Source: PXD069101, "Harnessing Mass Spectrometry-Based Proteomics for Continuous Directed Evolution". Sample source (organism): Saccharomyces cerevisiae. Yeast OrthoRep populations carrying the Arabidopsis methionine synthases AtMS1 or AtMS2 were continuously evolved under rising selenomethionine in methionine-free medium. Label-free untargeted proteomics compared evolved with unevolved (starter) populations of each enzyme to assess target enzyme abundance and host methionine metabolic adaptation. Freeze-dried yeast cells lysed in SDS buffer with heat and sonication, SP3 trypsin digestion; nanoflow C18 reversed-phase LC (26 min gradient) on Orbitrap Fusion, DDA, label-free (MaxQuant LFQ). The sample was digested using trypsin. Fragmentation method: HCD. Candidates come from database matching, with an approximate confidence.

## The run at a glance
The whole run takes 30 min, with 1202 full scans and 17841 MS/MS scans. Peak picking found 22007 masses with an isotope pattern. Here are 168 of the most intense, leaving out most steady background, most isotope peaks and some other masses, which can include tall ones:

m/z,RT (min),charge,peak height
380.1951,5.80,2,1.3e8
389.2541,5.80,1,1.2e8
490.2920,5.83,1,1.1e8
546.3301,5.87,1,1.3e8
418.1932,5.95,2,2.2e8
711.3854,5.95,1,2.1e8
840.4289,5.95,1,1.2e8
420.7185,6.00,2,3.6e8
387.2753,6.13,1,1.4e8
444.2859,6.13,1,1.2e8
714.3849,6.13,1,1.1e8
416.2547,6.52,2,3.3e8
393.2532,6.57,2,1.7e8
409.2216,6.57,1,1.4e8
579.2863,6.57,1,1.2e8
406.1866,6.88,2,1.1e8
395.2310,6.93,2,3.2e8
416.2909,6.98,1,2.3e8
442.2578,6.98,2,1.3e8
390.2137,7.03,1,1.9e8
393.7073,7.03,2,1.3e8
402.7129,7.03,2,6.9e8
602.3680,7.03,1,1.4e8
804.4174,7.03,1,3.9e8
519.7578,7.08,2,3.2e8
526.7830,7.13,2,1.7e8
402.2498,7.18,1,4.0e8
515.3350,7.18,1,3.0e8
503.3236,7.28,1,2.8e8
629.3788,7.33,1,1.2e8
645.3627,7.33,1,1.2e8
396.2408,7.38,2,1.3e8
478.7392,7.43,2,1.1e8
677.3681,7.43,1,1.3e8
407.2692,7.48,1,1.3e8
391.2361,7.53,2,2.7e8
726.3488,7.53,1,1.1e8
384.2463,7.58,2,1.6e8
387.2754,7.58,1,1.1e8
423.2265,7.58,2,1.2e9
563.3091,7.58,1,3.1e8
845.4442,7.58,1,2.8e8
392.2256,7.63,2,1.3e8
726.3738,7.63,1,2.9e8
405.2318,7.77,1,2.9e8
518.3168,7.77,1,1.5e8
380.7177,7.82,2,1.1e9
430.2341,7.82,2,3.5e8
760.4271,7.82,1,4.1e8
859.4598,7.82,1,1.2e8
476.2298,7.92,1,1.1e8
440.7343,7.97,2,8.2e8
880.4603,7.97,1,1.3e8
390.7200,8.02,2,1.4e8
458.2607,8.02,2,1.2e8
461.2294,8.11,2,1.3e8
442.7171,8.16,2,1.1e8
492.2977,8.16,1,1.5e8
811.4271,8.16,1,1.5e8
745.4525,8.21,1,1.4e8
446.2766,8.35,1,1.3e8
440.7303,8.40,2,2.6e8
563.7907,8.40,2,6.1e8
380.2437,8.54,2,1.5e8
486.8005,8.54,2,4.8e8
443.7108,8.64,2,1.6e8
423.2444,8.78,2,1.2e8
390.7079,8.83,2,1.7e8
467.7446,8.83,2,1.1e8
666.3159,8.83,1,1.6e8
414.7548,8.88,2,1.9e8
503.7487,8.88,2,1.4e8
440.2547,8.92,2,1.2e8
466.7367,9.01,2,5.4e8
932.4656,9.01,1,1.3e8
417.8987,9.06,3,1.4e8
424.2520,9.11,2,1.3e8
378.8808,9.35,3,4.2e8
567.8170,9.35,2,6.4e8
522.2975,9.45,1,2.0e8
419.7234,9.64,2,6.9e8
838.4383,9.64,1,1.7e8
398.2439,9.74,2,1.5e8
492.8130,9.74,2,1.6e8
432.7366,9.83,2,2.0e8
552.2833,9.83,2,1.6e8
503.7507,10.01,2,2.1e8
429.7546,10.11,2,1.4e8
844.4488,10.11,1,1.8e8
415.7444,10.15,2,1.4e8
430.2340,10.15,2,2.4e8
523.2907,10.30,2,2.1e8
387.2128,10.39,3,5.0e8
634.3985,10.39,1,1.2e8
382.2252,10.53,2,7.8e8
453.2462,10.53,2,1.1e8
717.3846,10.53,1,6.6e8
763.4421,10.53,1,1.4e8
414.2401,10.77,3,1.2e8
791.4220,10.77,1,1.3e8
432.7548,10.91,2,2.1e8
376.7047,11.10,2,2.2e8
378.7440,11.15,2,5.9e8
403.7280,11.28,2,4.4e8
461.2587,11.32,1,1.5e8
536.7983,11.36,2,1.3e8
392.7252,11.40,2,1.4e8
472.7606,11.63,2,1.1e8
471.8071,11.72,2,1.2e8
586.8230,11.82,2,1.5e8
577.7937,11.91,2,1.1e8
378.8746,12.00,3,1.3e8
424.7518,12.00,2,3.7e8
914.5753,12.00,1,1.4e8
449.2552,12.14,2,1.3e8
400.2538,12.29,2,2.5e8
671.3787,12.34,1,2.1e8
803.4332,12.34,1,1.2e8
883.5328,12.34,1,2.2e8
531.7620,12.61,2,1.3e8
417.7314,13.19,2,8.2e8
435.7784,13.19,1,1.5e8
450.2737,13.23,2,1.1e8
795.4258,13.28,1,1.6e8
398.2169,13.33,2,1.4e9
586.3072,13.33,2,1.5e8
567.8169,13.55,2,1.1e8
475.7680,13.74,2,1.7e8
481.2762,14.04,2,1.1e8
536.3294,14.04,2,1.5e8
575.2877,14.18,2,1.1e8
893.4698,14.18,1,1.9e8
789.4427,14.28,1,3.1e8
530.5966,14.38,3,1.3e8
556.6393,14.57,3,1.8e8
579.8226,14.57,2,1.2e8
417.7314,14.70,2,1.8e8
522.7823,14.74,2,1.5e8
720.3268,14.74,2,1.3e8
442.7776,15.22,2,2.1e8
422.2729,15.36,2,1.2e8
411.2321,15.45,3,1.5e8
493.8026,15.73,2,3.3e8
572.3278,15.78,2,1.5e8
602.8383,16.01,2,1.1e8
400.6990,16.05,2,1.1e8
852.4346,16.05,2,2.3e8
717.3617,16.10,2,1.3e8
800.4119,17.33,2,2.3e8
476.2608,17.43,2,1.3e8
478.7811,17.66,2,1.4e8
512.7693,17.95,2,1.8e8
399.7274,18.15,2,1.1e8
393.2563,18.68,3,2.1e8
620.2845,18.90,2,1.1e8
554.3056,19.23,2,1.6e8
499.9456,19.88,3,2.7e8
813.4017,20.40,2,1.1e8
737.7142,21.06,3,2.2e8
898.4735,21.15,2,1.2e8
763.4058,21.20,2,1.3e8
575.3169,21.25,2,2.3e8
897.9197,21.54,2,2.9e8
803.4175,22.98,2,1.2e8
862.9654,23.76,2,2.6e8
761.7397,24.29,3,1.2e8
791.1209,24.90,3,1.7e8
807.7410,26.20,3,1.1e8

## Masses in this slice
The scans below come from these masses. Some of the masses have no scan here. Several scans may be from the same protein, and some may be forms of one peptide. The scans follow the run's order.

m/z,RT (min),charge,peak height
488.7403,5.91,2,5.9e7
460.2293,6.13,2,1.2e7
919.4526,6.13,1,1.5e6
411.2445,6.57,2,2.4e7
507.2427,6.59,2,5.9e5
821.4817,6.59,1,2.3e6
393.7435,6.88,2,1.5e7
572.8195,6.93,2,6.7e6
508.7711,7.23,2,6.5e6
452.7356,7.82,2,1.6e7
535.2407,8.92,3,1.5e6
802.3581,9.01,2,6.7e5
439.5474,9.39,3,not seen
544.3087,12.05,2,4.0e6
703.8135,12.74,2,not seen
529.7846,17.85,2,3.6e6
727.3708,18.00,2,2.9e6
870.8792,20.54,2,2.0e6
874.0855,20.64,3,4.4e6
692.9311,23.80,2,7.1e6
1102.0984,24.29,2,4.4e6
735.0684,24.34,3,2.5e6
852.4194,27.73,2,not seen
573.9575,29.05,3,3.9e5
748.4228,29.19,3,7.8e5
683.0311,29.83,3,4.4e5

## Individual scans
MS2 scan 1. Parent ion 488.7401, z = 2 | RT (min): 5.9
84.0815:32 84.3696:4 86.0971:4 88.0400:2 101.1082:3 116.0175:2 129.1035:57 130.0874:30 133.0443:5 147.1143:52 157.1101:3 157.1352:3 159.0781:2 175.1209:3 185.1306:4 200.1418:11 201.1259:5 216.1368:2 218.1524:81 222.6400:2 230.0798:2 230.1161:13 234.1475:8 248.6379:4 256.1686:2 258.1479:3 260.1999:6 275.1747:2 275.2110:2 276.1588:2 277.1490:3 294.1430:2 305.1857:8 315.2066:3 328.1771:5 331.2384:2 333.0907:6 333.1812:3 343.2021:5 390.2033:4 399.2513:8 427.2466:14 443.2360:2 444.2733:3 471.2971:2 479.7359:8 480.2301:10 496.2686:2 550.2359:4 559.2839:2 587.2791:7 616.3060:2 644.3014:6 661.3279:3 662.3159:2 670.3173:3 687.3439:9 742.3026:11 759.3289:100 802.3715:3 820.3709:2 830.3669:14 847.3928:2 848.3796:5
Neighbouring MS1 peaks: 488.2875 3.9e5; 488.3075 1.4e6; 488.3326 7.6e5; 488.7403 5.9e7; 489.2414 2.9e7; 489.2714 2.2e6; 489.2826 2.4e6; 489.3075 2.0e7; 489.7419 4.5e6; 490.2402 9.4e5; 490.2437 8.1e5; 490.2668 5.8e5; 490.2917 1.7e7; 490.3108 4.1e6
Candidate sequences:
* RGNVC[+57.0215]GDAK (prob. 0.99)
From: Elongation factor 1-alpha (TEF1, P02994)
Peak labels:
y1 147.11
y2 218.15
y3 333.18
y4 390.20
y5 550.24
y8 820.37
b3 328.18
b4 427.25
b5 587.28
b5²⁺ 294.14
b6 644.30
b7 759.33
b8 830.37
y1-H2O 129.10
y1-NH3 130.09
y2-H2O 200.14
y2-NH3 201.13
b7-NH3 742.30
a4 399.25
a5 559.28
a6 616.31
a8 802.37
prec-H2O²⁺ 479.74
prec-NH3²⁺ 480.23
internal C[+57.0215]GD 333.09
K-NH3 immonium 84.08
D immonium 88.04
K immonium 101.11
C(cam) immonium 133.04

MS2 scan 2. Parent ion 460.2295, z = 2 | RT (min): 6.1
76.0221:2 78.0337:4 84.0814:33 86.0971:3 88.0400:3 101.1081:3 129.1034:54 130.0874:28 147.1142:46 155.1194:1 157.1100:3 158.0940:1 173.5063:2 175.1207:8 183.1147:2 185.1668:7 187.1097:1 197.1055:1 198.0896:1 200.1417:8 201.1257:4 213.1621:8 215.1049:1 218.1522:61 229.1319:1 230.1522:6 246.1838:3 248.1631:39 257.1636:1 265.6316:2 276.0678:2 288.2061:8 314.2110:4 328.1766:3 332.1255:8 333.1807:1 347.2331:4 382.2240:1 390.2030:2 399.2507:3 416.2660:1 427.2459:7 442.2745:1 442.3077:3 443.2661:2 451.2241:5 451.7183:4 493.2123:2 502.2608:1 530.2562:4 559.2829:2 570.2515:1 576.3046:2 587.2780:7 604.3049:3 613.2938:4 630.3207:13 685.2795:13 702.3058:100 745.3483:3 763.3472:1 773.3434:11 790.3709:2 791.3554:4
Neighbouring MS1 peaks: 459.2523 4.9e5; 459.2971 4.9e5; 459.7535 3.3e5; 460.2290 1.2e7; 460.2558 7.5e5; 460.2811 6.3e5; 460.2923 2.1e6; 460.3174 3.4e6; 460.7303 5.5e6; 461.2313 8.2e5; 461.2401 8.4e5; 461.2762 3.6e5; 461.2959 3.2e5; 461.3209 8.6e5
Relative to scan 1, the neutral mass is about 57.02 Da lighter. Recurring here: that scan's b3, b4, y1, y2, y3 and y4. Shifted by that mass, divided by the ion's charge: scan 1's b5 to 530.26, b5²⁺ to 265.63, b6 to 587.28, b7 to 702.31, b8 to 773.34.
Candidate sequences:
* RGNVCGDAK (prob. 0.99)
From: Elongation factor 1-alpha (TEF1, P02994)
Peak labels:
y1 147.11
y2 218.15
y3 333.18
y4 390.20
y5 493.21
y8 763.35
b3 328.18
b4 427.25
b5 530.26
b5²⁺ 265.63
b6 587.28
b7 702.31
b8 773.34
y1-H2O 129.10
y1-NH3 130.09
y2-H2O 200.14
y2-NH3 201.13
b2-NH3 197.11
b6-NH3 570.25
b7-NH3 685.28
a4 399.25
a5 502.26
a6 559.28
a8 745.35
prec-H2O²⁺ 451.22
prec-NH3²⁺ 451.72
internal CGD 276.07
K-NH3 immonium 84.08
D immonium 88.04
K immonium 101.11

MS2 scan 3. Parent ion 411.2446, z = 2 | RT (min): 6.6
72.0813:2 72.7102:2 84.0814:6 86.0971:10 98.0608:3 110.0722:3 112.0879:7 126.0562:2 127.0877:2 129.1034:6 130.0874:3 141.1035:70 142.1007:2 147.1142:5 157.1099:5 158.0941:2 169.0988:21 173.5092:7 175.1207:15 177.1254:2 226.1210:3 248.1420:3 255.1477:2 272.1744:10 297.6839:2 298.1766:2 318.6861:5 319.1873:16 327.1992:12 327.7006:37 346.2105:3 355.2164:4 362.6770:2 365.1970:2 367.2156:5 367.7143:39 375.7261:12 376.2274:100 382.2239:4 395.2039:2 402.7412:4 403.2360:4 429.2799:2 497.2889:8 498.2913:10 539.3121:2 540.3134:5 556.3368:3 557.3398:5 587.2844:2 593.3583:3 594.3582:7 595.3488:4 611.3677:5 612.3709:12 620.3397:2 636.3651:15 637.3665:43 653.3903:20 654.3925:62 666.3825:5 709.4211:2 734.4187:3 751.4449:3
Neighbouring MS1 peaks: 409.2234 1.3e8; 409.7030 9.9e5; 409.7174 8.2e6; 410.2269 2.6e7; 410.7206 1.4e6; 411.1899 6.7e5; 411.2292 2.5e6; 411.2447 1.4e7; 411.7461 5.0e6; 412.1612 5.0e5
Candidate sequences:
* APPQRPR (prob. 0.99)
From: Small ribosomal subunit protein eS26A (RPS26A, P39938) (or a close relative)
Peak labels:
y1 175.12
y2 272.17
y4 556.34
y5 653.39
y5²⁺ 327.20
y6²⁺ 375.73
b2 169.10
y1-H2O 157.11
y1-NH3 158.09
y2-NH3 255.15
y4-NH3 539.31
y5-NH3 636.37
y5-NH3²⁺ 318.69
y6-NH3²⁺ 367.22
b3-H2O 248.14
a2 141.10
internal PQR 382.22
R-NH3 immonium 112.09

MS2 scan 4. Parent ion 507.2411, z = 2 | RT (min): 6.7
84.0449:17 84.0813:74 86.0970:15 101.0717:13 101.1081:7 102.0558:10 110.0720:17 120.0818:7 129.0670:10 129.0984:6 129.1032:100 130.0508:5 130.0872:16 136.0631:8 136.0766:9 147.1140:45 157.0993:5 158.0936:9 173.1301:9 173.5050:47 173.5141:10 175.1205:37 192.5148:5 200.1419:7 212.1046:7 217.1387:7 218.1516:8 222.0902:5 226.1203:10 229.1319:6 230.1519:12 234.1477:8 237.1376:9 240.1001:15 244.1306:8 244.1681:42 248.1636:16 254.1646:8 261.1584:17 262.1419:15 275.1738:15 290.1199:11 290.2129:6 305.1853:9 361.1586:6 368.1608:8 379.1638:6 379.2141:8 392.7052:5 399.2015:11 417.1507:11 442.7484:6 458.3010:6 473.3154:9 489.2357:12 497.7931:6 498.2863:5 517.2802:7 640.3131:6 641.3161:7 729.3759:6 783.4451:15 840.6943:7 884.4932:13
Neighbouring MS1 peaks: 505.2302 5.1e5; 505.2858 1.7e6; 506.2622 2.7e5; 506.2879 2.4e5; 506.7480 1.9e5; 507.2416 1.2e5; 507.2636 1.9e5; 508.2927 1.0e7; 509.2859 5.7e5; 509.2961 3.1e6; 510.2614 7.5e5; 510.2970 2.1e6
Candidate sequences:
* [-17.0265]-QQQEQQNK (prob. 0.98)
From: tRNA-aminoacylation cofactor ARC1 (ARC1, P46672)
Peak labels:
y1 147.11
y2 261.16
y4 517.28
b2 240.10
b3 368.16
y1-H2O 129.10
y1-NH3 130.09
y2-NH3 244.13
b2-H2O 222.09
a1 84.04
a2 212.10
K-NH3 immonium 84.08
Q immonium 101.07
K immonium 101.11
E immonium 102.06

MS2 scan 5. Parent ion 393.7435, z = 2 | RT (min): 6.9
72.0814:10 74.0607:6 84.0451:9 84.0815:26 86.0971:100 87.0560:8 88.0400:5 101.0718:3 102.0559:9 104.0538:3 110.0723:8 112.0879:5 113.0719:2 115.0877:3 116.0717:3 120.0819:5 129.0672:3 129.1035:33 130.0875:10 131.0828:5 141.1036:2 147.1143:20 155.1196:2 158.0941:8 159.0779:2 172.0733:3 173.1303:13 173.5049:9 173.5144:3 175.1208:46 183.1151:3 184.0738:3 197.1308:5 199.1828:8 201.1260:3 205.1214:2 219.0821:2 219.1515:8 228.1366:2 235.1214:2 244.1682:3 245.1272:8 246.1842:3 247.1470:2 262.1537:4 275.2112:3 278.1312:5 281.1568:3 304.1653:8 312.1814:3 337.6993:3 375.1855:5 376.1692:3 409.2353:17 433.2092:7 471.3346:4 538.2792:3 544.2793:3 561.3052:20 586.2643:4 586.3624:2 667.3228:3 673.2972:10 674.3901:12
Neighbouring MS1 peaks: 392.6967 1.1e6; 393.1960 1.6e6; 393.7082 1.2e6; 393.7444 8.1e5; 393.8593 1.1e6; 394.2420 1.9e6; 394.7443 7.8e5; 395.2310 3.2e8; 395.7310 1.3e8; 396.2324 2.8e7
Candidate sequences:
* TVDPVKK (prob. 0.90)
From: Import motor subunit, mitochondrial (SSC1, P0CS90) (or a close relative)
Peak labels:
y1 147.11
y2 275.21
y4 471.33
y5 586.36
b2 201.13
y1-H2O 129.10
y1-NH3 130.09
b2-H2O 183.12
a1 74.06
a2 173.13
V immonium 72.08
K-NH3 immonium 84.08
D immonium 88.04

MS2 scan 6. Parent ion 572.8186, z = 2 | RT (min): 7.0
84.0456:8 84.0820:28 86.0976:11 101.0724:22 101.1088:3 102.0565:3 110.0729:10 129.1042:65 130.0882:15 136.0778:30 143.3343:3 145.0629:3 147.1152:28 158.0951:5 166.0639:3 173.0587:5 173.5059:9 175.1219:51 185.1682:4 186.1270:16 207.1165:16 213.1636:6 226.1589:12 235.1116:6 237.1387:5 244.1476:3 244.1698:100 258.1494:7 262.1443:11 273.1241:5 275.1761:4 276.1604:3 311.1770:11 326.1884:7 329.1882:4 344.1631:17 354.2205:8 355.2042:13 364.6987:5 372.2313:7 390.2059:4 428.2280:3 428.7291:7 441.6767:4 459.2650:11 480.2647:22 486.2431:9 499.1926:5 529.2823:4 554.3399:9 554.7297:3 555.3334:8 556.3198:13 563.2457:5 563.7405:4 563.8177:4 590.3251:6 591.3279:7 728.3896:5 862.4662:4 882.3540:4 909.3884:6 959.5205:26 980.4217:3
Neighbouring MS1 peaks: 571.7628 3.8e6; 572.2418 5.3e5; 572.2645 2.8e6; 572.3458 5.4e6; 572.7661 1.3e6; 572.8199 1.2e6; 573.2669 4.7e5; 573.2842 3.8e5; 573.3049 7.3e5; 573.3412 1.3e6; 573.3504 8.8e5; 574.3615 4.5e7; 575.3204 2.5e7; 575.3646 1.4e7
Candidate sequences:
* GKPDEETLKK (prob. 0.90)
From: tRNA-aminoacylation cofactor ARC1 (ARC1, P46672)
Peak labels:
y1 147.12
y7 862.47
y8 959.52
y8²⁺ 480.26
b2 186.13
y1-H2O 129.10
y1-NH3 130.09
prec-H2O²⁺ 563.82
E-H2O immonium 84.05
K-NH3 immonium 84.08
L/I immonium 86.10
K immonium 101.11
E immonium 102.06

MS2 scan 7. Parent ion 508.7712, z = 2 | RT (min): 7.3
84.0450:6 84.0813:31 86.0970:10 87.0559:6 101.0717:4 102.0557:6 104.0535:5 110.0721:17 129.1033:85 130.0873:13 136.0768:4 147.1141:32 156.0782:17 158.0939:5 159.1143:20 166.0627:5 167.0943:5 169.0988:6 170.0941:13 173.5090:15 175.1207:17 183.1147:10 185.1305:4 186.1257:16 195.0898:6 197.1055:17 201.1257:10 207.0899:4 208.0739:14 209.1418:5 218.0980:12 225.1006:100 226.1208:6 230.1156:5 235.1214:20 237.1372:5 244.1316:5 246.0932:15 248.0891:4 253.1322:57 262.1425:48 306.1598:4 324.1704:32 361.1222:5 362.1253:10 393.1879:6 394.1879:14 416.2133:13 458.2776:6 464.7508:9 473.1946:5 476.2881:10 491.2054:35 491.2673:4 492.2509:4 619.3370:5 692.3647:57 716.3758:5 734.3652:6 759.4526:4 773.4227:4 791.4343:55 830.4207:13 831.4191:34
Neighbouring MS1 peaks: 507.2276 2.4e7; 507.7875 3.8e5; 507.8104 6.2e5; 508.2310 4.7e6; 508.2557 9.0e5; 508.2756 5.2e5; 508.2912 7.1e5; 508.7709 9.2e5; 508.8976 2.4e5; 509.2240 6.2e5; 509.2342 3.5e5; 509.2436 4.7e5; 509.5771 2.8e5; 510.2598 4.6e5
Relative to scan 6, this peptide measures about 128.09 Da lighter. Recurring here: scan 6's b2 and y1. Shifted by that mass, divided by the ion's charge: scan 6's y7 to 734.37 (y6 here), y8 to 831.42 (y7 here), y8²⁺ to 416.21 (y7²⁺ here).
Candidate sequences:
* GKPDEETLK (prob. 0.85)
From: tRNA-aminoacylation cofactor ARC1 (ARC1, P46672)
Peak labels:
y1 147.11
y5 619.34
y6 734.37
y7 831.42
y7²⁺ 416.21
b2 186.13
y1-H2O 129.10
y1-NH3 130.09
y4-NH3²⁺ 237.14
b2-NH3 169.10
E-H2O immonium 84.05
K-NH3 immonium 84.08
L/I immonium 86.10
E immonium 102.06
Probably co-isolated: SHVSEISTR (2+), giving y1 175.12, b2 225.10, b3 324.17, y4 476.29, y6 692.36, y7 791.43

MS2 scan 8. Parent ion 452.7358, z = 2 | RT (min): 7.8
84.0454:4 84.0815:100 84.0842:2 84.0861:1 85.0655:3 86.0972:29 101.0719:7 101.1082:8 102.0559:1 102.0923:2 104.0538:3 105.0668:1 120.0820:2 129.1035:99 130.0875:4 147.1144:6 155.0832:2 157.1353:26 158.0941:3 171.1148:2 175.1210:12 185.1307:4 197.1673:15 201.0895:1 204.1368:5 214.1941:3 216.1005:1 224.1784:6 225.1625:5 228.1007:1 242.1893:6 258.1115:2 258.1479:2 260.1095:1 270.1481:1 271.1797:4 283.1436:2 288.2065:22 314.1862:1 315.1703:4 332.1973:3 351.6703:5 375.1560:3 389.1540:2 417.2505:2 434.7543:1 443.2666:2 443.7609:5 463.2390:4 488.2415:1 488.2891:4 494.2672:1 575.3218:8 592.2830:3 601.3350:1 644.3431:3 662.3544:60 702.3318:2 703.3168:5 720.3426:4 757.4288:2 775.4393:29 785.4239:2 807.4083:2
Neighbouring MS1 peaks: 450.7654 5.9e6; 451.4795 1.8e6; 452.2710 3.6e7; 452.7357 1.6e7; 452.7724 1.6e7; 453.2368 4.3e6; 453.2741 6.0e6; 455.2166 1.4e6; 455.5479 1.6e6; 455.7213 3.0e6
Candidate sequences:
* AIQEMQGK (prob. 0.99)
From: Nuclear localization sequence-binding protein (NSR1, P27476)
Peak labels:
y1 147.11
y2 204.14
y3 332.20
y4 463.24
y5 592.28
y6 720.34
b2 185.13
y1-H2O 129.10
y1-NH3 130.09
y3-H2O 314.19
y3-NH3 315.17
y6-H2O 702.33
y6-NH3 703.32
y6-H2O²⁺ 351.67
a2 157.14
E-H2O immonium 84.05
K-NH3 immonium 84.08
L/I immonium 86.10
Q immonium 101.07
K immonium 101.11
E immonium 102.06
M immonium 104.05
Probably co-isolated: KLSSAELR (2+), giving y1 175.12, b2 242.19, y2 288.21, y3 417.25, y4 488.29, y5 575.32, y6 662.35, y7 775.44

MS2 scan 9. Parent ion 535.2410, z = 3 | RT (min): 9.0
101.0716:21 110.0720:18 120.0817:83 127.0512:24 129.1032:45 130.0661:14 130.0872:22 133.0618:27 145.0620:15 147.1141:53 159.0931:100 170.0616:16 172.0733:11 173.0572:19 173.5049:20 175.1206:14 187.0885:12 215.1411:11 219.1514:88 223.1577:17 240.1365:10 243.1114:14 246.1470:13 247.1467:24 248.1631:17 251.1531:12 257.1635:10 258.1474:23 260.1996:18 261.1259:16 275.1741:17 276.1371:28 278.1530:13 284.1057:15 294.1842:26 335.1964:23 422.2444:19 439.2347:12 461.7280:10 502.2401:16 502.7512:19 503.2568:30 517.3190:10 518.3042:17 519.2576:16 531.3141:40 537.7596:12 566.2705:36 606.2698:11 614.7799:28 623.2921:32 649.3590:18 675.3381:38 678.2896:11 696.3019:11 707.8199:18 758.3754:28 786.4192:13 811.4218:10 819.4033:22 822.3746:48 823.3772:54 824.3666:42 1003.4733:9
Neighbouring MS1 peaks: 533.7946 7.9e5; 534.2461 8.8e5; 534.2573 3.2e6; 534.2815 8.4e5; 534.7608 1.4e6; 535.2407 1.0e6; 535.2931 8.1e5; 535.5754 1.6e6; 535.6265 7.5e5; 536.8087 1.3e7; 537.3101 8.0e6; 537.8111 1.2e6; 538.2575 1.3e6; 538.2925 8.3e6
Candidate sequences:
* GDWNGAGC[+57.0215]HTNVSTK (prob. 0.99)
From: Glutamine synthetase (GLN1, P32288)
Peak labels:
y1 147.11
y2 248.16
y3 335.20
y6 649.36
y7 786.42
y9 1003.47
y9²⁺ 502.24
y10²⁺ 537.76
y11²⁺ 566.27
y12²⁺ 623.29
b2 173.06
y1-H2O 129.10
y1-NH3 130.09
y12-NH3²⁺ 614.78
y13-NH3²⁺ 707.82
a2 145.06
internal NGA 243.11
H immonium 110.07
W immonium 159.09

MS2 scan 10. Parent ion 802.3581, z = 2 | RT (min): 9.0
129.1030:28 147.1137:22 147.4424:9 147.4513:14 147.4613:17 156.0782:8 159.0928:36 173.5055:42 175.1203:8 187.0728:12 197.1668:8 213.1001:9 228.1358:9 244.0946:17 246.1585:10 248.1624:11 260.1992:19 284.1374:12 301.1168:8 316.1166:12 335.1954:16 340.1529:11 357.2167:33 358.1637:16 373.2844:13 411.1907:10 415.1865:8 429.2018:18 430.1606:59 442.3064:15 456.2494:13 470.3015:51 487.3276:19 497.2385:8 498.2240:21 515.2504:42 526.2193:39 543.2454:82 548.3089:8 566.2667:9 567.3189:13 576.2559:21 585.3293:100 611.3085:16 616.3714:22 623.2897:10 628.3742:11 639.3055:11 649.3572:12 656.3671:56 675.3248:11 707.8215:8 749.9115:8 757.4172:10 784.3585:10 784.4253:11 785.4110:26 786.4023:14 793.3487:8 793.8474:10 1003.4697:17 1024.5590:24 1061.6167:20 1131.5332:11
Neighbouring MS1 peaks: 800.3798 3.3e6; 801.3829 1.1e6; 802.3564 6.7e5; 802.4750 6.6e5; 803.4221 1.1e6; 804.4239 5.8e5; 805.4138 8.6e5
The same neutral mass as scan 9, in a different charge state and at about the same time. The peaks in common include that scan's y1, y2, y3, y6, y9, y11²⁺ and y12²⁺.
Candidate sequences:
* GDWNGAGC[+57.0215]HTNVSTK (prob. 0.99)
From: Glutamine synthetase (GLN1, P32288)
Peak labels:
y1 147.11
y2 248.16
y3 335.20
y5 548.31
y6 649.36
y9 1003.47
y11 1131.53
y11²⁺ 566.27
y12²⁺ 623.29
y1-H2O 129.10
y13-NH3²⁺ 707.82
prec-H2O²⁺ 793.35
prec-NH3²⁺ 793.85
W immonium 159.09

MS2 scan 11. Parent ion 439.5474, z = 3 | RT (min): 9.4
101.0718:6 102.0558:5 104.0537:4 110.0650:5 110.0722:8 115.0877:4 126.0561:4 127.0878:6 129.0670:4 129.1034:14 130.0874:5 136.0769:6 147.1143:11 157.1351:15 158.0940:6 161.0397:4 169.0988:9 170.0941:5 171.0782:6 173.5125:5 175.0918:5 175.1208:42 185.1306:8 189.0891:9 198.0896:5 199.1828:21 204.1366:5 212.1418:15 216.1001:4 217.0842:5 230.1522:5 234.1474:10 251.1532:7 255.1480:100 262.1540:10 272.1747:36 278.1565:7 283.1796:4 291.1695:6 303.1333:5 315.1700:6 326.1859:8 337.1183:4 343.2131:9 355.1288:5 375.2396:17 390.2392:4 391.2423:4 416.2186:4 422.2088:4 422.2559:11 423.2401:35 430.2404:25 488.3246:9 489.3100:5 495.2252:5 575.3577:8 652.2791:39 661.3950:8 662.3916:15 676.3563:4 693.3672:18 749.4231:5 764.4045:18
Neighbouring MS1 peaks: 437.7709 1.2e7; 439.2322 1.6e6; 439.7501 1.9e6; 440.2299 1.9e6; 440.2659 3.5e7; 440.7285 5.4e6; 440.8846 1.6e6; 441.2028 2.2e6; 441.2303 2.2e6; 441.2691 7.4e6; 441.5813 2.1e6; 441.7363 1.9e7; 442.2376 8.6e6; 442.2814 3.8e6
Candidate sequences:
* HLDEATGEMVSK (prob. 0.25)
From: Lysine--tRNA ligase, cytoplasmic (KRS1, P15180), if the peptide is right
Peak labels:
y1 147.11
y2 234.15
b2 251.15
b4 495.23
y1-H2O 129.10
y1-NH3 130.09
E immonium 102.06
M immonium 104.05
H immonium 110.07

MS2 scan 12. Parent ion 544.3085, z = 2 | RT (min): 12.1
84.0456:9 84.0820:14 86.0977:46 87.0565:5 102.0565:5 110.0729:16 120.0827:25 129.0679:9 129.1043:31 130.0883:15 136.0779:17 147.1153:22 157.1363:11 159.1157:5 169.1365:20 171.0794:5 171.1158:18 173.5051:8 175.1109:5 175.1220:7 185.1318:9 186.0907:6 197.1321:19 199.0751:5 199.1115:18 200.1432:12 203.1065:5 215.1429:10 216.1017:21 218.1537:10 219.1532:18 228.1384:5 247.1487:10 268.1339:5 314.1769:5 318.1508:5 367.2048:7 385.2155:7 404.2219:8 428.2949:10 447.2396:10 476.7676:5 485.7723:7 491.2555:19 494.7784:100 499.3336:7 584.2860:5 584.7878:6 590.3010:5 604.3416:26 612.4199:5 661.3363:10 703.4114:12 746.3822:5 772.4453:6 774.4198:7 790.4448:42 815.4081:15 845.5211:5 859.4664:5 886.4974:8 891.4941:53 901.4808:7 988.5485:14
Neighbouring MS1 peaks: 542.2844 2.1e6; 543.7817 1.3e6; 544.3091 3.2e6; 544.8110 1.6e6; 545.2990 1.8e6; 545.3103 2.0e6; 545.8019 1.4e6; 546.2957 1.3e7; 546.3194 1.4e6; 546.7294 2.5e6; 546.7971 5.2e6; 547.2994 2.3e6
Candidate sequences:
* VPTSVLSGAEK (prob. 0.98)
From: Myosin tail region-interacting protein MTI1 (BBC1, P47068)
Peak labels:
y1 147.12
y4 404.22
y5 491.26
y6 604.34
y7 703.41
y8 790.44
y9 891.49
y10 988.55
y10²⁺ 494.78
b2 197.13
b4 385.22
y1-H2O 129.10
y1-NH3 130.09
y10-H2O²⁺ 485.77
b4-H2O 367.20
a2 169.14
internal GA 129.07
internal PT-CO 171.12
internal PT 199.11
internal SGA 216.10
E-H2O immonium 84.05
K-NH3 immonium 84.08
L/I immonium 86.10
E immonium 102.06

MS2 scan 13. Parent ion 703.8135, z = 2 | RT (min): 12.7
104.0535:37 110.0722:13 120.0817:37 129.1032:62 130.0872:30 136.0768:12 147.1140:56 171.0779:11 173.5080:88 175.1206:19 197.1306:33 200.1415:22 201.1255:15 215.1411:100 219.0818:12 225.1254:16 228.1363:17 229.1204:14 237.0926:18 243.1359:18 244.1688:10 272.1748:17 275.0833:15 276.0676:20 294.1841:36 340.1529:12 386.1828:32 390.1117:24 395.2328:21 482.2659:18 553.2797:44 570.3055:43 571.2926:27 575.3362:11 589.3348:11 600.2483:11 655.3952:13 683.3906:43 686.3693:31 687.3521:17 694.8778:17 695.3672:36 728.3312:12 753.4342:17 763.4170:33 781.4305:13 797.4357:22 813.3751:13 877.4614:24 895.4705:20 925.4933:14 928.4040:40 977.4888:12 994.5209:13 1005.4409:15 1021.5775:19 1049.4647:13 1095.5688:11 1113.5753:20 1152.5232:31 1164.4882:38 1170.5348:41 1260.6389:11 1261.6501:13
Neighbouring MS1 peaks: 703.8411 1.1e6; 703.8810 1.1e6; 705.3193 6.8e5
Candidate sequences:
* EIDGRPINC[+57.0215]DMS (prob. 0.99)
From: Nuclear localization sequence-binding protein (NSR1, P27476)
Peak labels:
y2 237.09
y9 1049.46
y10 1164.49
b2 243.14
b5 571.29
b7 781.43
b8 895.47
b10 1170.53
y2-H2O 219.08
b2-H2O 225.13
b3-H2O 340.15
b5-H2O 553.28
b7-H2O 763.42
b8-H2O 877.46
b10-H2O 1152.52
a2 215.14
a7 753.43
internal NC[+57.0215]D 390.11
internal PINC[+57.0215]D 600.25
M immonium 104.05

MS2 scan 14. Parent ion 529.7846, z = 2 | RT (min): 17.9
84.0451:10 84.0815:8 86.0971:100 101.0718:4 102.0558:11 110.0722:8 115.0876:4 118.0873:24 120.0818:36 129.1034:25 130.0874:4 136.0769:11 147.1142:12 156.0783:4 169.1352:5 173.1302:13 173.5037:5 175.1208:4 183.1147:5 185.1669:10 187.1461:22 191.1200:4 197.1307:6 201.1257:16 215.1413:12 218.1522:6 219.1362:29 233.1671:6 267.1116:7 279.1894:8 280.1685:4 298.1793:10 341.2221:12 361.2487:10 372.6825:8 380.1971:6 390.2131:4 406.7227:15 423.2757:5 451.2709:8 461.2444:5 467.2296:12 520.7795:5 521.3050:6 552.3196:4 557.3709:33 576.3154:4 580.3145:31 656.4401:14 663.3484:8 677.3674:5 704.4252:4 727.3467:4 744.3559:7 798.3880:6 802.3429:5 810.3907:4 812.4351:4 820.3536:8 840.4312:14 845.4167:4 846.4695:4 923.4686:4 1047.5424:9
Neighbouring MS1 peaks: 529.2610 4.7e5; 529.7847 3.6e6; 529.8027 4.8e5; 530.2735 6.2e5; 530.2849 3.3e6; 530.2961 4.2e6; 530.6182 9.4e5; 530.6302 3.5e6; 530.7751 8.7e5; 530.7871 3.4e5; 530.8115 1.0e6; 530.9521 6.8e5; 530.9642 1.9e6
Candidate sequences:
* LSLHEPYTV (prob. 0.99)
From: Plasma membrane ATPase 1 (PMA1, P05030) (or a close relative)
Peak labels:
y1 118.09
y2 219.14
b2 201.13
b4 451.27
b5 580.31
b6 677.37
b7 840.43
y4-H2O 461.24
y6-H2O 727.35
b2-H2O 183.11
b8-H2O 923.47
a2 173.13
a4 423.28
a5 552.32
a7 812.44
prec-H2O²⁺ 520.78
internal LHE 380.20
internal SLHE 467.23
E-H2O immonium 84.05
L/I immonium 86.10
E immonium 102.06
H immonium 110.07
Y immonium 136.08

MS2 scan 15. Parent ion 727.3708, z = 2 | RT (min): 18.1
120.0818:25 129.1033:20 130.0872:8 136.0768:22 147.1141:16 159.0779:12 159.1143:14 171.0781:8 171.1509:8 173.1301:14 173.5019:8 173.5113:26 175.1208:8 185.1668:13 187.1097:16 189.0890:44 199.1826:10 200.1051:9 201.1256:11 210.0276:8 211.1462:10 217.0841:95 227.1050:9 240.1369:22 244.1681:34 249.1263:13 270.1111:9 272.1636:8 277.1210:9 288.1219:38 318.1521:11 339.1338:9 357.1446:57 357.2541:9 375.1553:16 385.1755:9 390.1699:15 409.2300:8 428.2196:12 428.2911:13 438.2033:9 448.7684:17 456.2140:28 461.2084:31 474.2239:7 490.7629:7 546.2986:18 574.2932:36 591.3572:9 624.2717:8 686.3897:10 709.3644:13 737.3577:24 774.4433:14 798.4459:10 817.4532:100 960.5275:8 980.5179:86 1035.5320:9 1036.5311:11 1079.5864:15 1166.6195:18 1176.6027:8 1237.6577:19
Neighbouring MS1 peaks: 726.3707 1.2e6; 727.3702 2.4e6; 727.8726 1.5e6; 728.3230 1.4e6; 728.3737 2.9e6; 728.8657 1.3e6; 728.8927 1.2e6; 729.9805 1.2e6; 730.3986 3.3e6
Candidate sequences:
* SEASVYPEYALPK (prob. 0.99)
From: Small ribosomal subunit protein eS26A (RPS26A, P39938) (or a close relative)
Peak labels:
y1 147.11
y2 244.17
y3 357.25
y4 428.29
y5 591.36
y7 817.45
y7²⁺ 409.23
y8 980.52
y8²⁺ 490.76
y9 1079.59
y10 1166.62
y11 1237.66
b2 217.08
b3 288.12
b4 375.16
b5 474.22
y1-H2O 129.10
y1-NH3 130.09
b3-H2O 270.11
b4-H2O 357.14
b5-H2O 456.21
a2 189.09
internal AS 159.08
internal SV-CO 159.11
internal SV 187.11
internal LP 211.15
internal PE 227.11
internal YPE 390.17
internal PEYA 461.21
internal PEYAL 574.29
Y immonium 136.08

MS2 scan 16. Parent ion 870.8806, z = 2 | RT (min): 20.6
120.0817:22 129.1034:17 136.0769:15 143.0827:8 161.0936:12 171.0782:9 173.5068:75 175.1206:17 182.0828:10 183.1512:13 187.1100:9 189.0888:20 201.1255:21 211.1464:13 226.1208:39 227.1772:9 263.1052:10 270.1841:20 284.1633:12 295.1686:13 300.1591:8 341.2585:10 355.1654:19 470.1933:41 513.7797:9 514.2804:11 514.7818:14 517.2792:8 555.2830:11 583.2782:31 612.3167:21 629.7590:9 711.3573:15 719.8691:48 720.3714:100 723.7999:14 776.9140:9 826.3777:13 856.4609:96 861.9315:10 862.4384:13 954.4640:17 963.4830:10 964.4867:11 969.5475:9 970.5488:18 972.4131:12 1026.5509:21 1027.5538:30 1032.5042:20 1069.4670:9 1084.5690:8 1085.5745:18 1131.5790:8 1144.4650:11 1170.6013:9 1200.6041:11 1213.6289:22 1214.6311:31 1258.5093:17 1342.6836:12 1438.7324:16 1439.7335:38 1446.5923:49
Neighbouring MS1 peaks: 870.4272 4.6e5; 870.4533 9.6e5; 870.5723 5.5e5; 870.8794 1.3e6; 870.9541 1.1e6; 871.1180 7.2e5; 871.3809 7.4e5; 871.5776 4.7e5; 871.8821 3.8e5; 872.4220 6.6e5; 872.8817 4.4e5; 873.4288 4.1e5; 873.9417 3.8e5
Candidate sequences:
* STNGDTHLGGEDFDIY (prob. 0.80)
From: Import motor subunit, mitochondrial (SSC1, P0CS90) (or a close relative), if the peptide is right
Peak labels:
y1 182.08
y2 295.17
b2 189.09
b8 826.38
b11 1069.47
b14 1446.59
b14²⁺ 723.80
b2-H2O 171.08
a2 161.09
F immonium 120.08
Y immonium 136.08

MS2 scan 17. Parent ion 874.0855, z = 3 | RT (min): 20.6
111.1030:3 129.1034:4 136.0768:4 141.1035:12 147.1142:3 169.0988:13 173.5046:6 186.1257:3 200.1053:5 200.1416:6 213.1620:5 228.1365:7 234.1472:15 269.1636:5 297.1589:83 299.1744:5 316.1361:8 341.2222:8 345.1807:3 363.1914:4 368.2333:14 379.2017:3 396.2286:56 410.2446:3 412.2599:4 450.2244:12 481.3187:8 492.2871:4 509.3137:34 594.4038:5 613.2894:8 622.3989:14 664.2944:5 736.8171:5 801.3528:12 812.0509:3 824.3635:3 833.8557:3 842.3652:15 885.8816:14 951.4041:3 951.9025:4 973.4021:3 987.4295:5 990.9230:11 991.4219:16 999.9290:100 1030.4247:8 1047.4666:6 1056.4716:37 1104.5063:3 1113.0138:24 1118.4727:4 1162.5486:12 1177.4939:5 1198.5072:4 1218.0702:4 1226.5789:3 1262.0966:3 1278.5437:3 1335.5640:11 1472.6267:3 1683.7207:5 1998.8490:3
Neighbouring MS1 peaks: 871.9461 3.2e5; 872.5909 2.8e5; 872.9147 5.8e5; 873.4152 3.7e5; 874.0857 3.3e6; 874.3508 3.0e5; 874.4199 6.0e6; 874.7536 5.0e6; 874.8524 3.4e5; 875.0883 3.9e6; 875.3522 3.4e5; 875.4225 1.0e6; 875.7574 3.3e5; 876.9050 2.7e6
Candidate sequences: not identified

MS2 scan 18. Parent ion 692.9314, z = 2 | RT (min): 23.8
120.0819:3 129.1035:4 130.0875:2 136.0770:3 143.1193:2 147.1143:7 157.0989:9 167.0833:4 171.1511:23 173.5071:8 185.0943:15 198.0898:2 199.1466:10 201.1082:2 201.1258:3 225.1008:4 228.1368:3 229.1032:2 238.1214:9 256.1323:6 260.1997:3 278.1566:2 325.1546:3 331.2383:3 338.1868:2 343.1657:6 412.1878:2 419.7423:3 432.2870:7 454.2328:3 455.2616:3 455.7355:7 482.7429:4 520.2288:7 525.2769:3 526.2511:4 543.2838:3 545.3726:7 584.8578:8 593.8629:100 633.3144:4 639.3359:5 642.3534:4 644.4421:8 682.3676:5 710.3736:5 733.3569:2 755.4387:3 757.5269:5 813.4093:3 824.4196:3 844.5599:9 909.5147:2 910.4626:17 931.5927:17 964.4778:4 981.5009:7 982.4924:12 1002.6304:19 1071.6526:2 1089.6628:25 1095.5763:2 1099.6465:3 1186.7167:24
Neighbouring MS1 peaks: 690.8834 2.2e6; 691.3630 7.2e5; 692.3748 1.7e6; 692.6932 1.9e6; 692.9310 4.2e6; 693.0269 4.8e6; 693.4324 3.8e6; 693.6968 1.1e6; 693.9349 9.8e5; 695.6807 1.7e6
Candidate sequences:
* VVPSASSLVITALK (prob. 0.99)
From: Large ribosomal subunit protein uL11A (RPL12A, P0CX53)
Peak labels:
y1 147.11
y2 260.20
y3 331.24
y4 432.29
y5 545.37
y6 644.44
y7 757.53
y8 844.56
y9 931.59
y10 1002.63
y11 1089.66
y12 1186.72
y12²⁺ 593.86
b2 199.15
y1-H2O 129.10
y1-NH3 130.09
y11-H2O 1071.65
y12-H2O²⁺ 584.86
a2 171.15
internal PS-CO 157.10
internal PS-H2O 167.08
internal PS 185.09
internal SL 201.13
internal PSA-H2O 238.12
internal PSA 256.13
internal PSAS 343.17
internal PSASSL 543.28

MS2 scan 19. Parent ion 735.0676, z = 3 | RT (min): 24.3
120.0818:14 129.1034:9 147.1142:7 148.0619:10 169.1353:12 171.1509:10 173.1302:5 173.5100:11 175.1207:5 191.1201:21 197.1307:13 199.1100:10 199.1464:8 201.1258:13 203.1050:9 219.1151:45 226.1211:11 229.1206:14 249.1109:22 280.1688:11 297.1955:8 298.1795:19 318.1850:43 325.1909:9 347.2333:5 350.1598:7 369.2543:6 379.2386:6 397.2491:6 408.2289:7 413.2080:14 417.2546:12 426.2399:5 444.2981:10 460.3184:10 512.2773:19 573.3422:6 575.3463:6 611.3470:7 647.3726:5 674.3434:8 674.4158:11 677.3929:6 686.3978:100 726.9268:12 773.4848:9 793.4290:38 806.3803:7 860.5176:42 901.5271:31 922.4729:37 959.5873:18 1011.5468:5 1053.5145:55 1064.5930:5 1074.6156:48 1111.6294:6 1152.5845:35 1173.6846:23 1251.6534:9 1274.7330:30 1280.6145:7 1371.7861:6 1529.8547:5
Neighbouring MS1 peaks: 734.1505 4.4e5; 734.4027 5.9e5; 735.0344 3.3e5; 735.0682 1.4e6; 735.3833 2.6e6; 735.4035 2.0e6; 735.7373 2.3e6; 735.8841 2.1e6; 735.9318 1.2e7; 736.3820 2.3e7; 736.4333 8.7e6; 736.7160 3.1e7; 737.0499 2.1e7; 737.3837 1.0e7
Candidate sequences:
* VETGVIKPGMVVTFAPAGVTTE (prob. 0.90)
From: Elongation factor 1-alpha (TEF1, P02994)
Peak labels:
y1 148.06
y2 249.11
y3 350.16
y7 674.34
b2 229.12
b11 1111.63
b15 1529.85
b13-H2O²⁺ 647.37
a2 201.13
F immonium 120.08

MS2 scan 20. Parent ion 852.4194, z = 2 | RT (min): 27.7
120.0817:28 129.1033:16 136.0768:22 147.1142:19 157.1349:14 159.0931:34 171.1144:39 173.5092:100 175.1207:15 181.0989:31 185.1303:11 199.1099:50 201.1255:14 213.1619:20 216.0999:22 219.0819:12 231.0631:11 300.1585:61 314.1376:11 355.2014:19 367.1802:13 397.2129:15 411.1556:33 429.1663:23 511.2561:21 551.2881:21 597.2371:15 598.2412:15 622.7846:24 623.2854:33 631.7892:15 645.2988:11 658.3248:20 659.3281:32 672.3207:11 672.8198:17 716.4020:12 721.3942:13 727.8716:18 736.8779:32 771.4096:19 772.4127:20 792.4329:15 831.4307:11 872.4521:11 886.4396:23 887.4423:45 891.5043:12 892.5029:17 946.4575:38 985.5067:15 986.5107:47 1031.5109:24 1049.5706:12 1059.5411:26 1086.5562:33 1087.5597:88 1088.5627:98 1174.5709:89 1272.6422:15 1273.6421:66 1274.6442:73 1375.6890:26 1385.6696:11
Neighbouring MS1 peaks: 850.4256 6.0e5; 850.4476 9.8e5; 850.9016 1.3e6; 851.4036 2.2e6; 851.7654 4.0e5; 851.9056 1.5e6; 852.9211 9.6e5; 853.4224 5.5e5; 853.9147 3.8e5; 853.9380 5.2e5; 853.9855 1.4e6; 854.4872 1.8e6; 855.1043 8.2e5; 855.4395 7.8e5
Candidate sequences:
* LADMVDIDDVEEALR (prob. 0.99)
From: DNA replication licensing factor MCM7 (MCM7, P38132)
Peak labels:
y1 175.12
y6 716.40
y7 831.43
y8 946.46
y9 1059.54
y10 1174.57
y11 1273.64
b2 185.13
b3 300.16
b6 645.30
a2 157.13
y11+i 1274.64
Probably co-isolated: DDPTWTVDLFNSYK (2+), giving y1 147.11, b2 231.06, y3 397.21, b4 429.17, y4 511.26, y5 658.32, y6 771.41, y7 886.44, y8 985.51, y9 1086.56, y10 1272.64

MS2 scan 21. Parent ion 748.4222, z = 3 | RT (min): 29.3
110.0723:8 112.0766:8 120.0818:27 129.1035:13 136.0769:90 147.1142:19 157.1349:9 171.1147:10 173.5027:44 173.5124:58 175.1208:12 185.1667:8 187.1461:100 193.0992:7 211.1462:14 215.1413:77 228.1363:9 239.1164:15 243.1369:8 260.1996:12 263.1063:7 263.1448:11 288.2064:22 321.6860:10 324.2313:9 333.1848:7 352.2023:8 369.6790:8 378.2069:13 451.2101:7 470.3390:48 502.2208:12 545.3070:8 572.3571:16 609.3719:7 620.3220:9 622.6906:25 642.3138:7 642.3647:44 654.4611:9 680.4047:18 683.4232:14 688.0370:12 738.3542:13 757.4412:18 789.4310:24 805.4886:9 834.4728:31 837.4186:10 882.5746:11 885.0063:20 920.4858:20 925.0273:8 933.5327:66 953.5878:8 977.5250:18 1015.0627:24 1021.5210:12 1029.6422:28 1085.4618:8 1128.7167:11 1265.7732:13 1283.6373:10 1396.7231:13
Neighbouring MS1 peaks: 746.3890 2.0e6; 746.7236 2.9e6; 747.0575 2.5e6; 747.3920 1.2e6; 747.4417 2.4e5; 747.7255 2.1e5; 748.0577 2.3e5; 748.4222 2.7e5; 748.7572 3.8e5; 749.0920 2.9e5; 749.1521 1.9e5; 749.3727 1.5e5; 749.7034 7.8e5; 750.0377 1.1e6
Candidate sequences:
* TLYPTSTDVHVFEVALPLIK (prob. 0.99)
From: tRNA-aminoacylation cofactor ARC1 (ARC1, P46672)
Peak labels:
y1 147.11
y2 260.20
y3²⁺ 187.15
y4 470.34
y6 654.46
y8 882.57
y9 1029.64
y10 1128.72
y11 1265.77
y15²⁺ 834.47
y16²⁺ 885.01
y17²⁺ 933.53
y17³⁺ 622.69
y18²⁺ 1015.06
b2 215.14
b3 378.21
y1-H2O 129.10
y17-NH3²⁺ 925.03
internal VA 171.11
internal LP 211.15
internal LPL 324.23
internal PTSTD 502.22
H immonium 110.07
F immonium 120.08
Y immonium 136.08

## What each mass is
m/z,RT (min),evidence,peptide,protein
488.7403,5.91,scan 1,RGNVC[+57.0215]GDAK,TEF1
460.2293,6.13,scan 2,RGNVCGDAK,TEF1
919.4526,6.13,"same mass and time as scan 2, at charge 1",RGNVCGDAK,TEF1
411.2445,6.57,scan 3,APPQRPR,RPS26A (or a close relative)
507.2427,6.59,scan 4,[-17.0265]-QQQEQQNK,ARC1
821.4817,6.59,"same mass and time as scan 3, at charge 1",APPQRPR,RPS26A (or a close relative)
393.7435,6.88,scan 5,TVDPVKK,SSC1 (or a close relative)
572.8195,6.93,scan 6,GKPDEETLKK,ARC1
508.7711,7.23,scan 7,GKPDEETLK,ARC1
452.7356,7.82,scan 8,AIQEMQGK,NSR1
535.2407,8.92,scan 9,GDWNGAGC[+57.0215]HTNVSTK,GLN1
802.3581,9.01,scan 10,GDWNGAGC[+57.0215]HTNVSTK,GLN1
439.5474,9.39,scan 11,HLDEATGEMVSK (only a guess),"KRS1, if the peptide is right"
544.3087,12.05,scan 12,VPTSVLSGAEK,BBC1
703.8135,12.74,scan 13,EIDGRPINC[+57.0215]DMS,NSR1
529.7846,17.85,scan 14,LSLHEPYTV,PMA1 (or a close relative)
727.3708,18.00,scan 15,SEASVYPEYALPK,RPS26A (or a close relative)
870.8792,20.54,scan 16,STNGDTHLGGEDFDIY (uncertain),"SSC1 (or a close relative), if the peptide is right"
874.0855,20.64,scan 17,not assigned,-
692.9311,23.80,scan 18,VVPSASSLVITALK,RPL12A
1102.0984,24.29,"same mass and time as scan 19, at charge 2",VETGVIKPGMVVTFAPAGVTTE,TEF1
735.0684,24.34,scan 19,VETGVIKPGMVVTFAPAGVTTE,TEF1
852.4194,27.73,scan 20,LADMVDIDDVEEALR,MCM7
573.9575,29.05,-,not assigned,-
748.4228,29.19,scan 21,TLYPTSTDVHVFEVALPLIK,ARC1
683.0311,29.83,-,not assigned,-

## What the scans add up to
- Scans 1, 2 and 19: 2 peptides of Elongation factor 1-alpha (TEF1, P02994). These scans cover residues 265-286 and 320-328 of its 458 residues.
- Scans 3 and 15: 2 peptides of Small ribosomal subunit protein eS26A (RPS26A, P39938). These scans cover residues 54-66 and 96-102 of its 119 residues. Each could also come from a close relative.
- Scans 4, 6, 7 and 21: 4 peptides of tRNA-aminoacylation cofactor ARC1 (ARC1, P46672). These scans cover residues 60-79, 164-173 and 192-199 of its 376 residues.
- Scans 8 and 13: 2 peptides of Nuclear localization sequence-binding protein (NSR1, P27476). These scans cover residues 225-244 of its 414 residues.